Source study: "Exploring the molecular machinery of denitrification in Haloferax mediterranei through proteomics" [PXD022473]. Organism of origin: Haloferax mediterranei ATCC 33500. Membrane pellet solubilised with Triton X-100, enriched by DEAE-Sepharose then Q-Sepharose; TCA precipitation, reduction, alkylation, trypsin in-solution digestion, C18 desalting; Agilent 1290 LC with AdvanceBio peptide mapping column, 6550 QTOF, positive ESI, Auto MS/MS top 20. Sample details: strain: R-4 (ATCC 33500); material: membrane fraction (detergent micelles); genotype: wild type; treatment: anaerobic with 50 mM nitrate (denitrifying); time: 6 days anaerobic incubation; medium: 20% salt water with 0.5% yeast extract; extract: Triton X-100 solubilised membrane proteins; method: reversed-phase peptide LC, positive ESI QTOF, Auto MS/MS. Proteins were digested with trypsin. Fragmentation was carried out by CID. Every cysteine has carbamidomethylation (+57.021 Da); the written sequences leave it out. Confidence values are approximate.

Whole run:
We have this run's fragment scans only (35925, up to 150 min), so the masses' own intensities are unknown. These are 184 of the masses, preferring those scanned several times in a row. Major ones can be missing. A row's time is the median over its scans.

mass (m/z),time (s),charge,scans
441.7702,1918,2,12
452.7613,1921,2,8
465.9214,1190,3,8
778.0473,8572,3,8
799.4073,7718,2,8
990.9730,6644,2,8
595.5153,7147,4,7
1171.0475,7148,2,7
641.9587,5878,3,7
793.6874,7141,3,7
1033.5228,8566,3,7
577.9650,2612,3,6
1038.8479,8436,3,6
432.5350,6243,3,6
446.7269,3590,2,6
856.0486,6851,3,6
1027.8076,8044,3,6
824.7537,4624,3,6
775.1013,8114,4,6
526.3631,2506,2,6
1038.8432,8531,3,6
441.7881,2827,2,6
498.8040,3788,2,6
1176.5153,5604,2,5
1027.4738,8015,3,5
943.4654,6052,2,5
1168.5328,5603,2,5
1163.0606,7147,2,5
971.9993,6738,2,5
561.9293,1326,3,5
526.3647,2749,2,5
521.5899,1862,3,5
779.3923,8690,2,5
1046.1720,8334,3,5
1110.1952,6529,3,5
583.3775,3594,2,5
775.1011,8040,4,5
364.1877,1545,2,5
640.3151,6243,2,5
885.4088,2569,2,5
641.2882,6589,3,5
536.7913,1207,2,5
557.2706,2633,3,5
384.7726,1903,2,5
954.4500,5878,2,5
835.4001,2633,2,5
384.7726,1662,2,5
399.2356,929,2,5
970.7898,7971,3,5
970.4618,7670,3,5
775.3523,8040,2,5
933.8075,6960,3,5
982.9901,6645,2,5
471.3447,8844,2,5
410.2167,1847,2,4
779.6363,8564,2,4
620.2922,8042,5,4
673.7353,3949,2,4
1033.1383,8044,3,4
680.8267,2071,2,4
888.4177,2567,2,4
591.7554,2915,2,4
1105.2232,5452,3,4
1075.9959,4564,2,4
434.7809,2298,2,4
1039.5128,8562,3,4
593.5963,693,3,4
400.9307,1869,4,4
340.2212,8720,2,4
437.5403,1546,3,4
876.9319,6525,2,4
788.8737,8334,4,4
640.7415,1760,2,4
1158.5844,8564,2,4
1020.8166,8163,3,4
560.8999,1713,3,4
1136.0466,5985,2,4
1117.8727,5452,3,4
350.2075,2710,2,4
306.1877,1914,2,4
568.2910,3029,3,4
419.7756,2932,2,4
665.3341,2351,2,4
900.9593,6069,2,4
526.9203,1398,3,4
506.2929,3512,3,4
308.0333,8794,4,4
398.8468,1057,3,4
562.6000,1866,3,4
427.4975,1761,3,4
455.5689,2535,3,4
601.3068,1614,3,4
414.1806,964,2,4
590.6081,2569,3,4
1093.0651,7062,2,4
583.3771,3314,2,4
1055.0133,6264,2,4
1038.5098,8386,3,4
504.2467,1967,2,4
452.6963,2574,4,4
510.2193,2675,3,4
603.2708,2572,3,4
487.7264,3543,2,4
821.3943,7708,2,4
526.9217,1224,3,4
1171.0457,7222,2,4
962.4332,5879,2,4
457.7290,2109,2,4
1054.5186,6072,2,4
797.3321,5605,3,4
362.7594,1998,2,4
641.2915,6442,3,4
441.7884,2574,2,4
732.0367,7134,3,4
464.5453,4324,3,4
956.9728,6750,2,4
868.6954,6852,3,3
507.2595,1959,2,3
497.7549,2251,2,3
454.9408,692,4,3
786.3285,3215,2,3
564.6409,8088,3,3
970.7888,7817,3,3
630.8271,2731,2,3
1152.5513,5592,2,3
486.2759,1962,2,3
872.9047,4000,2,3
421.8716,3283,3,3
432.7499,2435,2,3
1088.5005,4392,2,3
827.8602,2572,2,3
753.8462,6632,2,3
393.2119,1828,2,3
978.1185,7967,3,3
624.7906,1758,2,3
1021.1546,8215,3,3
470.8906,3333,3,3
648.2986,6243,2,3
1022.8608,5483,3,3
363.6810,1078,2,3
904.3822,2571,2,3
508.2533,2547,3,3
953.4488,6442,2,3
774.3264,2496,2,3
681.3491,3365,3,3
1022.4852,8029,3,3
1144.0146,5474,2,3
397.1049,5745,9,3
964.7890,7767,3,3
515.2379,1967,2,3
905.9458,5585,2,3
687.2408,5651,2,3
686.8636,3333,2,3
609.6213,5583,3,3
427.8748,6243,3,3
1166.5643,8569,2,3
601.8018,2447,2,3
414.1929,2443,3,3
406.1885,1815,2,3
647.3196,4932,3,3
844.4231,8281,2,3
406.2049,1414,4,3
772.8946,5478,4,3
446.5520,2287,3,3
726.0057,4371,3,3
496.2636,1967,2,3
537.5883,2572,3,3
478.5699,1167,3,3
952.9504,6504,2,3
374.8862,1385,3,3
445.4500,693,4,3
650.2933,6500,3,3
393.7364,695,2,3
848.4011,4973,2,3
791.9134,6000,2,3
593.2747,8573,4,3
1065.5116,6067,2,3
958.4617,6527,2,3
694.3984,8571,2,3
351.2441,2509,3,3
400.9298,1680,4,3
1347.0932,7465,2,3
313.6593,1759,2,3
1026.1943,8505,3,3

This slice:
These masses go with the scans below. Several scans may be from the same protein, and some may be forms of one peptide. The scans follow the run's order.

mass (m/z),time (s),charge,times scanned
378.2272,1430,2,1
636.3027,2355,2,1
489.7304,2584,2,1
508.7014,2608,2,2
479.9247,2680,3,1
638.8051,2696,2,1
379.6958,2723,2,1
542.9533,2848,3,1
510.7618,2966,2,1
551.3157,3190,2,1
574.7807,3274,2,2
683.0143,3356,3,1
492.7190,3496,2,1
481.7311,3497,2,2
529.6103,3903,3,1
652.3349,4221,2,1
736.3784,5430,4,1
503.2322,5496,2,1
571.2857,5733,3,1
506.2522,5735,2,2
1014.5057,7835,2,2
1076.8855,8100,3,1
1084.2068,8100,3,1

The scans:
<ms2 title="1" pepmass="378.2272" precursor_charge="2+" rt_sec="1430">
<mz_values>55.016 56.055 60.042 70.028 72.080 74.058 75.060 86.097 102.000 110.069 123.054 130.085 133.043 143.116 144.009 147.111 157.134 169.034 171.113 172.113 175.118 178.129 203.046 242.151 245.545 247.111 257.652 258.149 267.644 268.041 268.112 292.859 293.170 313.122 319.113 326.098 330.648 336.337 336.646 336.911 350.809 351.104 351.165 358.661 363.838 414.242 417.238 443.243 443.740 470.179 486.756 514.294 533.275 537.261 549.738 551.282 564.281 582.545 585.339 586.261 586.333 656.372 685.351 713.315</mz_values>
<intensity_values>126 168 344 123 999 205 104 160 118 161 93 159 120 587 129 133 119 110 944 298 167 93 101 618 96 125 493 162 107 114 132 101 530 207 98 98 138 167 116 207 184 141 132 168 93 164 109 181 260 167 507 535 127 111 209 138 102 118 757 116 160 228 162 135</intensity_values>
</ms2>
Top candidate: VAAPLER
Confidence: 0.95
Alternatives: none found
Peak labels: imm V at 72.080, imm L/I at 86.097, a2 at 143.116, b2 at 171.113, y1 at 175.118, b3 at 242.151, y4++ at 257.652, y5++ at 293.170, y3 at 417.238, y4 at 514.294, y5 at 585.339, y6 at 656.372

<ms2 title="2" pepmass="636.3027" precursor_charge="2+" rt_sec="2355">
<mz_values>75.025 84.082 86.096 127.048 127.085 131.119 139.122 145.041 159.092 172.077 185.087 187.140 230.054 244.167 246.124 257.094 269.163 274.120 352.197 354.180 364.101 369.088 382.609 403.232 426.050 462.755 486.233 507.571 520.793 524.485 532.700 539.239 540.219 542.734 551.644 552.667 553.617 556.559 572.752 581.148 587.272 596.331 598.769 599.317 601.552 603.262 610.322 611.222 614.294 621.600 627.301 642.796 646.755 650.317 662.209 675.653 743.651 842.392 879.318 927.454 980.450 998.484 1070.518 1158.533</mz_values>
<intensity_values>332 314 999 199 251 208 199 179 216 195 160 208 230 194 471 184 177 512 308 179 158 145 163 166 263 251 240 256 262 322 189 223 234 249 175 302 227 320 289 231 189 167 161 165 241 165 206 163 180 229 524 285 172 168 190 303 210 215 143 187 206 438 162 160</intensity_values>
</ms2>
Top candidate: LCGVDQLHTGTA
Confidence: 0.65
Alternatives: none found
Peak labels: imm L/I at 86.096, a2 at 246.124, b2 at 274.120, int(LHT) at 352.197, y5 at 486.233, y6 at 599.317, precursor-H2O++ at 627.301, y8 at 842.392, y10 at 998.484, y11 at 1158.533

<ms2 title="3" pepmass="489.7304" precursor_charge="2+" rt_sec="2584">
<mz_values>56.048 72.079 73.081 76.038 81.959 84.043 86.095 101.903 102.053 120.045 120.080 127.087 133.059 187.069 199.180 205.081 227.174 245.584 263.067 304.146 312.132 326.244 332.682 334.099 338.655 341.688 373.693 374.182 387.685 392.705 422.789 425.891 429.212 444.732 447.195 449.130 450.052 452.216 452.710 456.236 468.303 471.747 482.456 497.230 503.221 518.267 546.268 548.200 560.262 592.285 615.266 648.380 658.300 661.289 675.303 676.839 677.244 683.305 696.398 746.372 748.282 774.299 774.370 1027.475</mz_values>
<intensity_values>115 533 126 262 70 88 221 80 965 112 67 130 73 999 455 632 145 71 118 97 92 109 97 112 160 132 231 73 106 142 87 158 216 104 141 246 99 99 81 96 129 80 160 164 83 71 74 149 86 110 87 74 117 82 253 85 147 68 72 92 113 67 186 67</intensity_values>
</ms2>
Top candidate: LLDAM(ox)DVEG
Confidence: 0.90
Alternatives: none found
Peak labels: imm V at 72.079, imm E-H2O at 84.043, imm L/I at 86.095, imm E at 102.053, y2-H2O at 187.069, a2 at 199.180, y2 at 205.081, b2 at 227.174, y3 at 304.146, int(DAM(ox)D) at 449.130, y5-H2O at 548.200, b6 at 675.303, a7 at 746.372, b7 at 774.370

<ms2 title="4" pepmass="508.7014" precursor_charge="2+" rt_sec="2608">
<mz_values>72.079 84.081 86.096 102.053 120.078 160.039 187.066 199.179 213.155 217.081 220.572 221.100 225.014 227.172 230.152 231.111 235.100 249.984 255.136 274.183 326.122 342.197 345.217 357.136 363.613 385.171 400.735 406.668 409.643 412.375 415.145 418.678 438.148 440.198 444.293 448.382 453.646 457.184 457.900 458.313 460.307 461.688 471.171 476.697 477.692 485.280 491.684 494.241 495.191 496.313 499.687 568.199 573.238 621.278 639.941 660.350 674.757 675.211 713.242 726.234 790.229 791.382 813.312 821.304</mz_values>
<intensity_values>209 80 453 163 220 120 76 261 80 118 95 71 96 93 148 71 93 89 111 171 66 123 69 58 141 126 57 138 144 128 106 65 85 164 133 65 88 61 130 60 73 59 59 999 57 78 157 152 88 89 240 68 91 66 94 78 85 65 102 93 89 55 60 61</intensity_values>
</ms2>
Top candidate: unidentified

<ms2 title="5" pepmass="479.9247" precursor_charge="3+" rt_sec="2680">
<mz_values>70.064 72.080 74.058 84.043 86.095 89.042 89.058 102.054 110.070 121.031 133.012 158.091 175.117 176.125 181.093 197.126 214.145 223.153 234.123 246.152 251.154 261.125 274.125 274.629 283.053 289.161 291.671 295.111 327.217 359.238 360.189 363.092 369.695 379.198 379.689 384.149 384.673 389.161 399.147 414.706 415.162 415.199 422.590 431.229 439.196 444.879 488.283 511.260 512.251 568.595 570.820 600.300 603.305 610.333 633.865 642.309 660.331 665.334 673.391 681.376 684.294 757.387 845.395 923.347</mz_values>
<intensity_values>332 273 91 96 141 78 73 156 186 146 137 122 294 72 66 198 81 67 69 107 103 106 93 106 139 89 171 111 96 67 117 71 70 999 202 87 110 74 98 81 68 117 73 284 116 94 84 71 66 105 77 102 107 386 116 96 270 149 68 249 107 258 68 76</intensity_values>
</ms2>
Top candidate: IHPYVAPGDELAR
Confidence: 0.99
Alternatives: none found
Peak labels: imm P at 70.064, imm V at 72.080, imm E-H2O at 84.043, imm L/I at 86.095, imm E at 102.054, imm H at 110.070, y1-NH3 at 158.091, y1 at 175.117, a2 at 223.153, y2 at 246.152, b2 at 251.154, int(PY) at 261.125, y3 at 359.238, int(PYV) at 360.189, y7++ at 379.198, int(PGDE) at 399.147, y8++ at 414.706, int(PYVA) at 431.229, y4 at 488.283, b4 at 511.260, y5 at 603.305, b5 at 610.333, y6-H2O at 642.309, y6 at 660.331, b6 at 681.376, y7 at 757.387

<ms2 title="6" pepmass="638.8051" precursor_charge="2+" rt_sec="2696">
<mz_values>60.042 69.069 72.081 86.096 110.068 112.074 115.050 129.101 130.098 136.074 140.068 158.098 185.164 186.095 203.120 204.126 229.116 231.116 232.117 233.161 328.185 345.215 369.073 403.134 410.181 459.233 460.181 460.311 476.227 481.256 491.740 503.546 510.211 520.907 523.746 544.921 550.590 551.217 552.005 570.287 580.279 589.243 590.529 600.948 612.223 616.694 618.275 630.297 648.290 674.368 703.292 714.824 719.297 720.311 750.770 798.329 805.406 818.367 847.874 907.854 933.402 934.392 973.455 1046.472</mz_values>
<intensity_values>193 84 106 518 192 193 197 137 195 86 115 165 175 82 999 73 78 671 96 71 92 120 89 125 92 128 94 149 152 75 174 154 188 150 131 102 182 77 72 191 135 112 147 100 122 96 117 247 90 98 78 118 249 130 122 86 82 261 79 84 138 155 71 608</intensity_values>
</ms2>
Top candidate: MVLDVDEANDR
Confidence: 0.90
Alternatives: none found
Peak labels: imm V at 72.081, imm L/I at 86.096, a2 at 203.120, b2 at 231.116, b4 at 459.233, y9++ at 523.746, y6 at 719.297, y7 at 818.367, y8 at 933.402, y9 at 1046.472

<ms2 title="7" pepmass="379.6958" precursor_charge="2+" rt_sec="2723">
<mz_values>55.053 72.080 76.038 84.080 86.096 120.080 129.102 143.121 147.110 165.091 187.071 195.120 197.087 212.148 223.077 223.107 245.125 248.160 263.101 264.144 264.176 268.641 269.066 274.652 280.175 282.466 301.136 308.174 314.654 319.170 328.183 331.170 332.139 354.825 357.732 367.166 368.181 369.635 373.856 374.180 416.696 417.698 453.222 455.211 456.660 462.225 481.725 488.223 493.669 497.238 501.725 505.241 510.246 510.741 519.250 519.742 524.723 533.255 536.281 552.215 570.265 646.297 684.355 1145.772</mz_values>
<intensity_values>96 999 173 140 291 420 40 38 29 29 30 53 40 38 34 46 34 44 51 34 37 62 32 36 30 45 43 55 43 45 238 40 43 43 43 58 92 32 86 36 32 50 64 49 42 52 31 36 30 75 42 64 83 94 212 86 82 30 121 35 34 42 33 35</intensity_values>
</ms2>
Top candidate: no reliable match

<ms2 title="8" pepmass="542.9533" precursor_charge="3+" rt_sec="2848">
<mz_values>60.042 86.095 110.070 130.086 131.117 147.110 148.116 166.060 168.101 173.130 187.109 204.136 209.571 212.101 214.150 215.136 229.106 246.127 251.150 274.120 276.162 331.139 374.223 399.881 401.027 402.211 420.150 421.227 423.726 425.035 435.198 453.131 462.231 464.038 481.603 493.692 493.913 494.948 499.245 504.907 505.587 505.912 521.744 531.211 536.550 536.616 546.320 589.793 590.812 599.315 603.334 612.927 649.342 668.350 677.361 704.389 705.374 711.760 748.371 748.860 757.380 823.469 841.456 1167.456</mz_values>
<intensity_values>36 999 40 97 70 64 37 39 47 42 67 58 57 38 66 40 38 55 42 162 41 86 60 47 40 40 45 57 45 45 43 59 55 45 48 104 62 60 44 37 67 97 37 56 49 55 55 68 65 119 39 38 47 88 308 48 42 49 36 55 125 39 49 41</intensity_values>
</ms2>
Top candidate: LCGVDQLHTGTAGLGK
Confidence: 0.90
Alternatives: none found
Peak labels: imm L/I at 86.095, imm H at 110.070, y1-NH3 at 130.086, y2-NH3 at 187.109, y2 at 204.136, a2 at 246.127, int(LH) at 251.150, b2 at 274.120, b3 at 331.139, y9++ at 421.227, b8++ at 462.231, y6 at 546.320, y12-NH3++ at 590.812, y12++ at 599.315, y14-H2O++ at 668.350, y14++ at 677.361, y8 at 704.389, y15-H2O++ at 748.371, y15-NH3++ at 748.860, y15++ at 757.380, y9 at 841.456

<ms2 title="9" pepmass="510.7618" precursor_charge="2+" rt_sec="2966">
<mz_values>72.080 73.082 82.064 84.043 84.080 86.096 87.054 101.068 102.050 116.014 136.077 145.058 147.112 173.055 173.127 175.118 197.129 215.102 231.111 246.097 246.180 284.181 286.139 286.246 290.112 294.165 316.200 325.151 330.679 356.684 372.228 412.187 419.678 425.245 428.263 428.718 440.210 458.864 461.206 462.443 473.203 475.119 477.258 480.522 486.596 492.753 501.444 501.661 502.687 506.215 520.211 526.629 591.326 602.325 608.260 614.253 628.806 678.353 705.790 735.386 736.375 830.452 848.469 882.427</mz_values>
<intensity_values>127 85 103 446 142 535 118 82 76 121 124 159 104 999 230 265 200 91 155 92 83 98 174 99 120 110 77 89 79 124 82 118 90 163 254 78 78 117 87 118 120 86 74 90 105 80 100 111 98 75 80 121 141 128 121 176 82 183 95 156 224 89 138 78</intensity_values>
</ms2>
Top candidate: no peptide assigned

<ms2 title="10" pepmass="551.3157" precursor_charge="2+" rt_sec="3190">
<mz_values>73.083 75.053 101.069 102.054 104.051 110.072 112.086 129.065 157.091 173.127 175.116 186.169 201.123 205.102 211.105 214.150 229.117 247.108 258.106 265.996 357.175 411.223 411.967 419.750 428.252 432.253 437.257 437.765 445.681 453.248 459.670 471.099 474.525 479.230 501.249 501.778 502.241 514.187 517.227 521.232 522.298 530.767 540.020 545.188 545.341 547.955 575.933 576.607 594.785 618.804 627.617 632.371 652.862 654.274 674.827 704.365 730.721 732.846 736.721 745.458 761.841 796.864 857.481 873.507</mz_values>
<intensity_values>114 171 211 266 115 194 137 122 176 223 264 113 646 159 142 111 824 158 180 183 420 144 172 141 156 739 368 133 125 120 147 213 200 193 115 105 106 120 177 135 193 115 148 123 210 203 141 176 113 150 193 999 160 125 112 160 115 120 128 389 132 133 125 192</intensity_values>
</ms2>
Top candidate: VEQISISGIR
Confidence: 0.99
Alternatives: none found
Peak labels: imm Q at 101.069, imm E at 102.054, imm R-NH3 at 112.086, y1 at 175.116, a2 at 201.123, b2-H2O at 211.105, b2 at 229.117, int(EQ) at 258.106, b3 at 357.175, y8-H2O++ at 428.252, y4 at 432.253, y8++ at 437.257, y9++ at 501.778, y5 at 545.341, y6 at 632.371, y7 at 745.458, y8 at 873.507

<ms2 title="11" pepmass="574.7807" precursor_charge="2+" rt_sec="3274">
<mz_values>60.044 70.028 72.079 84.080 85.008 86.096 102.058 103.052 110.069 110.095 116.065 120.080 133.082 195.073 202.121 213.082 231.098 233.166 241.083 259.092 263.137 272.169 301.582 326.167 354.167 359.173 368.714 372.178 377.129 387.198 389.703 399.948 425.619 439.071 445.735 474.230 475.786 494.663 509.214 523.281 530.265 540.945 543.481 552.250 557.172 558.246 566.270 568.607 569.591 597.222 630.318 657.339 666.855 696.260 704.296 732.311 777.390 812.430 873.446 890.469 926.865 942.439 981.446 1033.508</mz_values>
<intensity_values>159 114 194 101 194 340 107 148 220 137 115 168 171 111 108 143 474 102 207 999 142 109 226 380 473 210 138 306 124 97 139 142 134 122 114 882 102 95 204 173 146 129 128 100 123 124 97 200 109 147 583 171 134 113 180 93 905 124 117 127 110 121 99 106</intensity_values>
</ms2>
Top candidate: EEIFGVSDRP
Confidence: 0.99
Alternatives: none found
Peak labels: imm S at 60.044, imm V at 72.079, imm L/I at 86.096, imm F at 120.080, a2 at 231.098, b2-H2O at 241.083, b2 at 259.092, y2 at 272.169, b3-H2O at 354.167, b3 at 372.178, y3 at 387.198, y8++ at 445.735, y4 at 474.230, b5-H2O at 558.246, precursor-NH3++ at 566.270, y6 at 630.318, y7 at 777.390, y8-NH3 at 873.446, y8 at 890.469, b9 at 1033.508

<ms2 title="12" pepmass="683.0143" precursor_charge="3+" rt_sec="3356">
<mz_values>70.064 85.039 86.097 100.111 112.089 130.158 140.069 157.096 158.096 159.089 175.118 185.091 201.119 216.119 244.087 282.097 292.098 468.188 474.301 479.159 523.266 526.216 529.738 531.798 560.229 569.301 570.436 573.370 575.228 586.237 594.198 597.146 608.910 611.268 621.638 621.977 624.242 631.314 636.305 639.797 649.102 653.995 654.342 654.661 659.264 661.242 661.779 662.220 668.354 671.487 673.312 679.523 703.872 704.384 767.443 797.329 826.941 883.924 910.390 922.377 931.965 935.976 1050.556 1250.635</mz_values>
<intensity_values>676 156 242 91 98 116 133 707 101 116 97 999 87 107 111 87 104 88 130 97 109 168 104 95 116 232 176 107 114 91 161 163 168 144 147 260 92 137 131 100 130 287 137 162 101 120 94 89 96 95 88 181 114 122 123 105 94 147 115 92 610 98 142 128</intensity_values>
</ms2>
Top candidate: SPPDEDGVISPADGHVSVIR
Confidence: 0.90
Alternatives: none found
Peak labels: imm P at 70.064, imm L/I at 86.097, a2 at 157.096, y1 at 175.118, b2 at 185.091, y4 at 474.301, b5 at 526.216, y11++ at 569.301, y5 at 573.370, y19+++ at 653.995, y7 at 767.443, b8 at 797.329, y18++ at 931.965, y10 at 1050.556

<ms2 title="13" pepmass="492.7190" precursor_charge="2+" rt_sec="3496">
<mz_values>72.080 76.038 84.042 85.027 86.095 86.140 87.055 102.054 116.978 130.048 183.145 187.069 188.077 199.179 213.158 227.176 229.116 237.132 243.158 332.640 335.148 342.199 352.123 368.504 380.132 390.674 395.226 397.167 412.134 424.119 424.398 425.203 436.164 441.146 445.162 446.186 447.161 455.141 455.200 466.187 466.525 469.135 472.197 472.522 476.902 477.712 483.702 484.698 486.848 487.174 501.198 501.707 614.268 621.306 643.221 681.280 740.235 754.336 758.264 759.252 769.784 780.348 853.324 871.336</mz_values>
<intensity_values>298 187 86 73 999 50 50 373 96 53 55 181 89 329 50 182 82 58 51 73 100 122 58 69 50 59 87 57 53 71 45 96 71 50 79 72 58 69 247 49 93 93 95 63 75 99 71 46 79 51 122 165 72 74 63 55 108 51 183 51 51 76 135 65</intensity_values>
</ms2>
Relative to scan 3, this peptide measures about 5.98 Da heavier. The peaks in common include that scan's b2. Moved by the same mass: that scan's b6 to 681.280, b7 to 780.348.
Top candidate: LLDAMDVEG with a sodium ion in place of a proton (+21.982 Da) (unlocalised)
Confidence: 0.90
Alternatives: none found
Peak labels: imm V at 72.080, y1 at 76.038, imm L/I at 86.095, imm E at 102.054, y2-H2O at 187.069, a2 at 199.179, b2 at 227.176, int(LD) at 229.116, b3 at 342.199, b4-H2O at 395.226, precursor-H2O++ at 483.702, y6 at 643.221, b6 at 681.280, y7-H2O at 740.235, y7 at 758.264, b7 at 780.348, y8-H2O at 853.324, y8 at 871.336

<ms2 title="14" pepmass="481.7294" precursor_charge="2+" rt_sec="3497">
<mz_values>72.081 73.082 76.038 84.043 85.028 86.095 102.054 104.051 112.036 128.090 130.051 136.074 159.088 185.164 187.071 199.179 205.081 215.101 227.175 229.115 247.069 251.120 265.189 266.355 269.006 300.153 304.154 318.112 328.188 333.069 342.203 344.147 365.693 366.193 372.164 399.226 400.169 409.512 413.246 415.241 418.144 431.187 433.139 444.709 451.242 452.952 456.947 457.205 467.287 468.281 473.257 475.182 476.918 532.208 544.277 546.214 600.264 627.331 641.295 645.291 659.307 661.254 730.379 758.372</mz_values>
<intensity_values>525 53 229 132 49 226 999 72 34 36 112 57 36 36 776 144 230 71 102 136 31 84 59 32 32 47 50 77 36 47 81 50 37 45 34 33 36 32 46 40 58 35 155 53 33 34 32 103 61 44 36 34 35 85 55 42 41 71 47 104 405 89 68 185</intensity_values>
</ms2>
Compared with scan 3, the neutral mass is about 16.00 Da lighter. The peaks in common include scan 3's b2, y2 and y3. Moved by the same mass: that scan's b6 to 659.307, b7 to 758.372.
Top candidate: LLDAMDVEG
Confidence: 0.99
Alternatives: none found
Peak labels: imm V at 72.081, y1 at 76.038, imm E-H2O at 84.043, imm L/I at 86.095, imm E at 102.054, imm M at 104.051, y2-H2O at 187.071, a2 at 199.179, y2 at 205.081, int(DV) at 215.101, b2 at 227.175, int(LDA) at 300.153, y3 at 304.154, int(DAM) at 318.112, b3 at 342.203, int(DVE) at 344.147, b4 at 413.246, int(DAMD) at 433.139, int(MDVE) at 475.182, y5-H2O at 532.208, b5 at 544.277, b6-H2O at 641.295, b6 at 659.307, a7 at 730.379, b7 at 758.372

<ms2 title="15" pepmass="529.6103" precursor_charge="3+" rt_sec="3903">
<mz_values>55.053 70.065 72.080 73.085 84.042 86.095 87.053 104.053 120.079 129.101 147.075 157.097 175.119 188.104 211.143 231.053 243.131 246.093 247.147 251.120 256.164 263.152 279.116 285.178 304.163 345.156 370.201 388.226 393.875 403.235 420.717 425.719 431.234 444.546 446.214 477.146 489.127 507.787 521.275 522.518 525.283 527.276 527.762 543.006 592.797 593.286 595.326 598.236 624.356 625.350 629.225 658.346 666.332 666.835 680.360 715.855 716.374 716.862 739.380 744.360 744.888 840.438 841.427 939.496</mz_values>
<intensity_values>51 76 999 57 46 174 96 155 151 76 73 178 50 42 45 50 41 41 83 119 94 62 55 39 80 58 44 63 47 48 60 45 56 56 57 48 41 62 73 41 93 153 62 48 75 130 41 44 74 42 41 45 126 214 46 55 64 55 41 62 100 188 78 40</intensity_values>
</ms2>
Top candidate: VGVFMNVTDVHVNR
Confidence: 0.99
Alternatives: none found
Peak labels: imm V at 72.080, imm V isotope at 73.085, imm M at 104.053, imm F at 120.079, a2 at 129.101, b2 at 157.097, y1 at 175.119, int(FM-CO) at 251.120, b3 at 256.164, y4++ at 263.152, int(FM) at 279.116, int(GVF) at 304.163, int(MNV) at 345.156, y6++ at 370.201, y3 at 388.226, b4 at 403.235, y7++ at 420.717, y4 at 525.283, y9++ at 527.276, y10++ at 592.797, y5 at 624.356, y11++ at 666.332, y12++ at 715.855, y6 at 739.380, y7 at 840.438, y8 at 939.496

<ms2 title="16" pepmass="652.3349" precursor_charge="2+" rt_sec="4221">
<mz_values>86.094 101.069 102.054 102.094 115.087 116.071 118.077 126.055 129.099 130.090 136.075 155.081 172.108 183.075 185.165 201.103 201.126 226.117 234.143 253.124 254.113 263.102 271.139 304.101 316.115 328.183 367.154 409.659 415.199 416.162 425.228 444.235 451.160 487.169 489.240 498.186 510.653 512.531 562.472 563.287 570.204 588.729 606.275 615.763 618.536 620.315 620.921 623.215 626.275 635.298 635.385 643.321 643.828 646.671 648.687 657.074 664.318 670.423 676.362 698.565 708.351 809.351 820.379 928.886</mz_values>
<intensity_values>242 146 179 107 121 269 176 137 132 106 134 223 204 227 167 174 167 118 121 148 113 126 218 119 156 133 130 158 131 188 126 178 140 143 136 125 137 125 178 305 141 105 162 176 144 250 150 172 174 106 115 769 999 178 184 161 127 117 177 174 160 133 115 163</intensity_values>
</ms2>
Top candidate: QAAEDILGMDLK
Confidence: 0.90
Alternatives: none found
Peak labels: imm L/I at 86.094, imm E at 102.054, a2 at 172.108, b2-NH3 at 183.075, b3-NH3 at 254.113, b3 at 271.139, int(AED) at 316.115, y8-NH3++ at 444.235, y4-NH3 at 489.240, b5-NH3 at 498.186, y5 at 563.287, precursor-H2O++ at 643.321, precursor-NH3++ at 643.828, y6 at 676.362

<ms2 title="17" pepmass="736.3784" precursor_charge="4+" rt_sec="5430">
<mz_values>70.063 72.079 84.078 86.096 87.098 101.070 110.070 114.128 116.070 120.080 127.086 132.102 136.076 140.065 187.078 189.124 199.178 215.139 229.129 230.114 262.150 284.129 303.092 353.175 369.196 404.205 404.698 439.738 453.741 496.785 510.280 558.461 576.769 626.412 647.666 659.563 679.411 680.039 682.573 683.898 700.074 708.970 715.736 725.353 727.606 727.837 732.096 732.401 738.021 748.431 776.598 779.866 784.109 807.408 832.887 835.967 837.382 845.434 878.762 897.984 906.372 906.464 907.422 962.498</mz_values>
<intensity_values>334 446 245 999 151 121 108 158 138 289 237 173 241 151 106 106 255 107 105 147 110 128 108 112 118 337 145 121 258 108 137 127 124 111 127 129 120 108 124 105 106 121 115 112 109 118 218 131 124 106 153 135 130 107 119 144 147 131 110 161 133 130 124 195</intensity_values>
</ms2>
Top candidate: unidentified

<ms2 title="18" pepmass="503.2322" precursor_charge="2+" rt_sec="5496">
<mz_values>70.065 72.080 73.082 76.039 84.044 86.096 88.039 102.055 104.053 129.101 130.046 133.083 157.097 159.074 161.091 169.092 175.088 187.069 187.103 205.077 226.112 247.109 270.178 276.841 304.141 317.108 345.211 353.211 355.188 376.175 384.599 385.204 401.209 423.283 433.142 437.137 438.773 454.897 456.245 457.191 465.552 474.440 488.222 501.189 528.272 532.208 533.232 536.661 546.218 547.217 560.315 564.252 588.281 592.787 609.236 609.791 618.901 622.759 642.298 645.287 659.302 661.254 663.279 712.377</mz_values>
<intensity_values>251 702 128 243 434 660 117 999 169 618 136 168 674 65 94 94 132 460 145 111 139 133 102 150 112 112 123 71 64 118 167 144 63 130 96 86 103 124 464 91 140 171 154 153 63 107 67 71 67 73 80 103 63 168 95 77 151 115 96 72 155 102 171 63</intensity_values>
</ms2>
Compared with scan 14, the neutral mass is about 43.01 Da heavier. Shared peaks include that scan's y1 and y2. Shifted by that mass: scan 14's b2 to 270.178, b3 to 385.204, b4 to 456.245.
Top candidate: (carb)-LLDAMDVEG
Confidence: 0.90
Alternatives: none found
Peak labels: imm V at 72.080, imm V isotope at 73.082, y1 at 76.039, imm E-H2O at 84.044, imm L/I at 86.096, imm D at 88.039, imm E at 102.055, imm M at 104.053, a1 at 129.101, b1 at 157.097, y2-H2O at 187.069, y2 at 205.077, b2 at 270.178, b3 at 385.204, b4 at 456.245, y5-H2O at 532.208

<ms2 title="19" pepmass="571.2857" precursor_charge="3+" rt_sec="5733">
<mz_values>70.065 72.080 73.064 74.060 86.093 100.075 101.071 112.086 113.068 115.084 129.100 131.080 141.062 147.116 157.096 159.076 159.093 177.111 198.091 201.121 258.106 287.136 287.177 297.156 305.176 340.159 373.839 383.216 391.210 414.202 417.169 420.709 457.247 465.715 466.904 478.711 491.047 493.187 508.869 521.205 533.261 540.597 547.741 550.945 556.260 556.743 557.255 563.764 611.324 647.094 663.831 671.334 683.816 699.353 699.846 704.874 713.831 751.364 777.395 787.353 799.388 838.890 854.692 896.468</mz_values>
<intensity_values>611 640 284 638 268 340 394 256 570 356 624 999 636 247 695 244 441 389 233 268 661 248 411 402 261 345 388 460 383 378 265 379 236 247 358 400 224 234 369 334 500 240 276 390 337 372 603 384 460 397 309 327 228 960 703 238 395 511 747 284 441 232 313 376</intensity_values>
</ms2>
Top candidate: GTGVADALMDAVLDHAR
Confidence: 0.90
Alternatives: none found
Peak labels: imm V at 72.080, imm T at 74.060, imm L/I at 86.093, imm R-NH3 at 112.086, a2 at 131.080, b2 at 159.076, b3-H2O at 198.091, b4-H2O at 297.156, y3 at 383.216, y5 at 611.324, y12++ at 663.831, y13++ at 699.353, y15++ at 777.395, y8 at 896.468

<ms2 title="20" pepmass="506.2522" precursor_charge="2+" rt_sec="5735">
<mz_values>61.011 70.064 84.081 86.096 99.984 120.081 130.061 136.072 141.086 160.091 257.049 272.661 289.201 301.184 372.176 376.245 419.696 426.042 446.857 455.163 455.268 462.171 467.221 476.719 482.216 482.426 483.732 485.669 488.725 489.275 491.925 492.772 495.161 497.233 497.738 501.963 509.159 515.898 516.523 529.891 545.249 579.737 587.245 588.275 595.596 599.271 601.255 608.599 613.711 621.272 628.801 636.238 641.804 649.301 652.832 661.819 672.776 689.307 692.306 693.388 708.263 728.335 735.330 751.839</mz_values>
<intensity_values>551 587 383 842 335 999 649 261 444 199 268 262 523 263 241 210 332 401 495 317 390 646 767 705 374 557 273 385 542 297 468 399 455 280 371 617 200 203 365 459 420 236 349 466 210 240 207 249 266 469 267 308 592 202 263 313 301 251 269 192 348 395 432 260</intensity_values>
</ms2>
Top candidate: no peptide assigned

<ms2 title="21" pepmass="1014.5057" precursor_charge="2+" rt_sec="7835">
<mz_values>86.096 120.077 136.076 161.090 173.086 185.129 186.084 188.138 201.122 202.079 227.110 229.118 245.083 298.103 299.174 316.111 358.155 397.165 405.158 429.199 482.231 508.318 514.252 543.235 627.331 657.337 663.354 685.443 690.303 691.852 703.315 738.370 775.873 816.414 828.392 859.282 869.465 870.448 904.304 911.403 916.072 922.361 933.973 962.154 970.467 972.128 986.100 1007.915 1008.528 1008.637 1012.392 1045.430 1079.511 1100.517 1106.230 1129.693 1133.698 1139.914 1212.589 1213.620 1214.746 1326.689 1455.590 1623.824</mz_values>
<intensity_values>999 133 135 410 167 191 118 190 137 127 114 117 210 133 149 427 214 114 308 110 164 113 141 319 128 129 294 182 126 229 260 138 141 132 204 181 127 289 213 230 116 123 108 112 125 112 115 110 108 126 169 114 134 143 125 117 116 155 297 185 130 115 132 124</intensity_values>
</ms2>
Top candidate: no confident match

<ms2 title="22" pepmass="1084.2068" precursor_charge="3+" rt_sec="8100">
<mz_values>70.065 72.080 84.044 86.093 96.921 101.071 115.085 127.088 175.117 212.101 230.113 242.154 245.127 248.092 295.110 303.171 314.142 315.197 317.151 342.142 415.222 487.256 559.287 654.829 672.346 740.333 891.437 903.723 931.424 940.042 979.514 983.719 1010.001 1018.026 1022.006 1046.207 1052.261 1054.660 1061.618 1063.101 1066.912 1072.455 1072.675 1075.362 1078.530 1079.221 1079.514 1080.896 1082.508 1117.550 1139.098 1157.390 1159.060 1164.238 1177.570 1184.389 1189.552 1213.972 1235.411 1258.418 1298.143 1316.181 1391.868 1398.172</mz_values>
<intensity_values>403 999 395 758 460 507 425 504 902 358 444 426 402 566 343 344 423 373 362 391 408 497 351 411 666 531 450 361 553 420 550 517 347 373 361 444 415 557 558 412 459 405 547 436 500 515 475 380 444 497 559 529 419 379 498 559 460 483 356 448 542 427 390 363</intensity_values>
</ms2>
Top candidate: no reliable match

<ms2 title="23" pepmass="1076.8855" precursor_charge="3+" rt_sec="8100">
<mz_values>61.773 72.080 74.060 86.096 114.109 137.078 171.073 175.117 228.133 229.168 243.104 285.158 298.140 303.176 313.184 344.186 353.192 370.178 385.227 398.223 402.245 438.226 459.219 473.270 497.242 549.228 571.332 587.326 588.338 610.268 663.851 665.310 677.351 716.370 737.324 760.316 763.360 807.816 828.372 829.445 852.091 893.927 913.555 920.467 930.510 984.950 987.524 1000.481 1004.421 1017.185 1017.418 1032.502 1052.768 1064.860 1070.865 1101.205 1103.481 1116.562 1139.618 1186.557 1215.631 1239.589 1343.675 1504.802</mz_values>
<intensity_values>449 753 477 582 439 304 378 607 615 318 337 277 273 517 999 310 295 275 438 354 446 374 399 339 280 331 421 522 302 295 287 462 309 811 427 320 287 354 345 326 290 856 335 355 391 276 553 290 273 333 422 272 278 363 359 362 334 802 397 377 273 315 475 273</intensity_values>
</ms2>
Top candidate: LAGTNAEEGMEILNTELVQVEGTLENAVQR
Confidence: 0.90
Alternatives: none found
Peak labels: imm V at 72.080, imm T at 74.060, imm L/I at 86.096, y1 at 175.117, int(NAV) at 285.158, y2 at 303.176, y3 at 402.245, y5 at 587.326, y6 at 716.370, y7 at 829.445, y8 at 930.510, y9 at 987.524, precursor-H2O+++ at 1070.865, b11 at 1103.481, y10 at 1116.562, y11 at 1215.631, y12 at 1343.675

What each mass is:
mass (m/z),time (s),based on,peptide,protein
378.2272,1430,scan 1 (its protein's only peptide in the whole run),VAAPLER,Cyclase (I3R5J8) (rests on one peptide)
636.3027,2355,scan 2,LCGVDQLHTGTA (uncertain),"rbcL, if the peptide is right"
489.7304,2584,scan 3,LLDAM(ox)DVEG,phaE
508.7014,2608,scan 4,unknown,-
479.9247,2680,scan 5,IHPYVAPGDELAR,psd
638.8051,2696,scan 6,MVLDVDEANDR,wecD
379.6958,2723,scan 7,unknown,-
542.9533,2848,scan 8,LCGVDQLHTGTAGLGK,rbcL
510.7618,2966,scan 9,unknown,-
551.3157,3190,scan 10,VEQISISGIR,avtA
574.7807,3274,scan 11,EEIFGVSDRP,rbcL
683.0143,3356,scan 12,SPPDEDGVISPADGHVSVIR,psd
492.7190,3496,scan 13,"LLDAMDVEG and a sodium ion in place of a proton (+21.982 Da), position not fixed by the fragments",phaE
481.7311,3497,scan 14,LLDAMDVEG,phaE
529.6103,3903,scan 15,VGVFMNVTDVHVNR,psd
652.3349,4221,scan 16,QAAEDILGMDLK,sucC
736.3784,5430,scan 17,unknown,-
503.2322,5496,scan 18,(carb)-LLDAMDVEG,phaE
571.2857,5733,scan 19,GTGVADALMDAVLDHAR,wecD
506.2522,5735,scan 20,unknown,-
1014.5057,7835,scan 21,unknown,-
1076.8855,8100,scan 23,LAGTNAEEGMEILNTELVQVEGTLENAVQR,sucC
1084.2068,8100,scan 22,unknown,-

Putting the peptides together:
- Scans 5, 12 and 15: 3 peptides of Putative archaetidylserine decarboxylase proenzyme (psd, I3R0Y6). These scans cover residues 49-68, 76-89 and 144-156 of its 201 residues.
- Scans 6 and 19: 2 peptides of Acetyltransferase (wecD, I3R7A3). These scans cover residues 119-135 and 144-154 of its 175 residues.
- Scans 8 and 11: 2 peptides of Ribulose bisphosphate carboxylase (rbcL, I3R375). These scans cover residues 149-158 and 309-324 of its 429 residues. Scan 2 may belong here too.
- Scans 16 and 23: 2 peptides of Succinate--CoA ligase [ADP-forming] subunit beta (sucC, I3R7E5). These scans cover residues 70-81 and 342-371 of its 381 residues.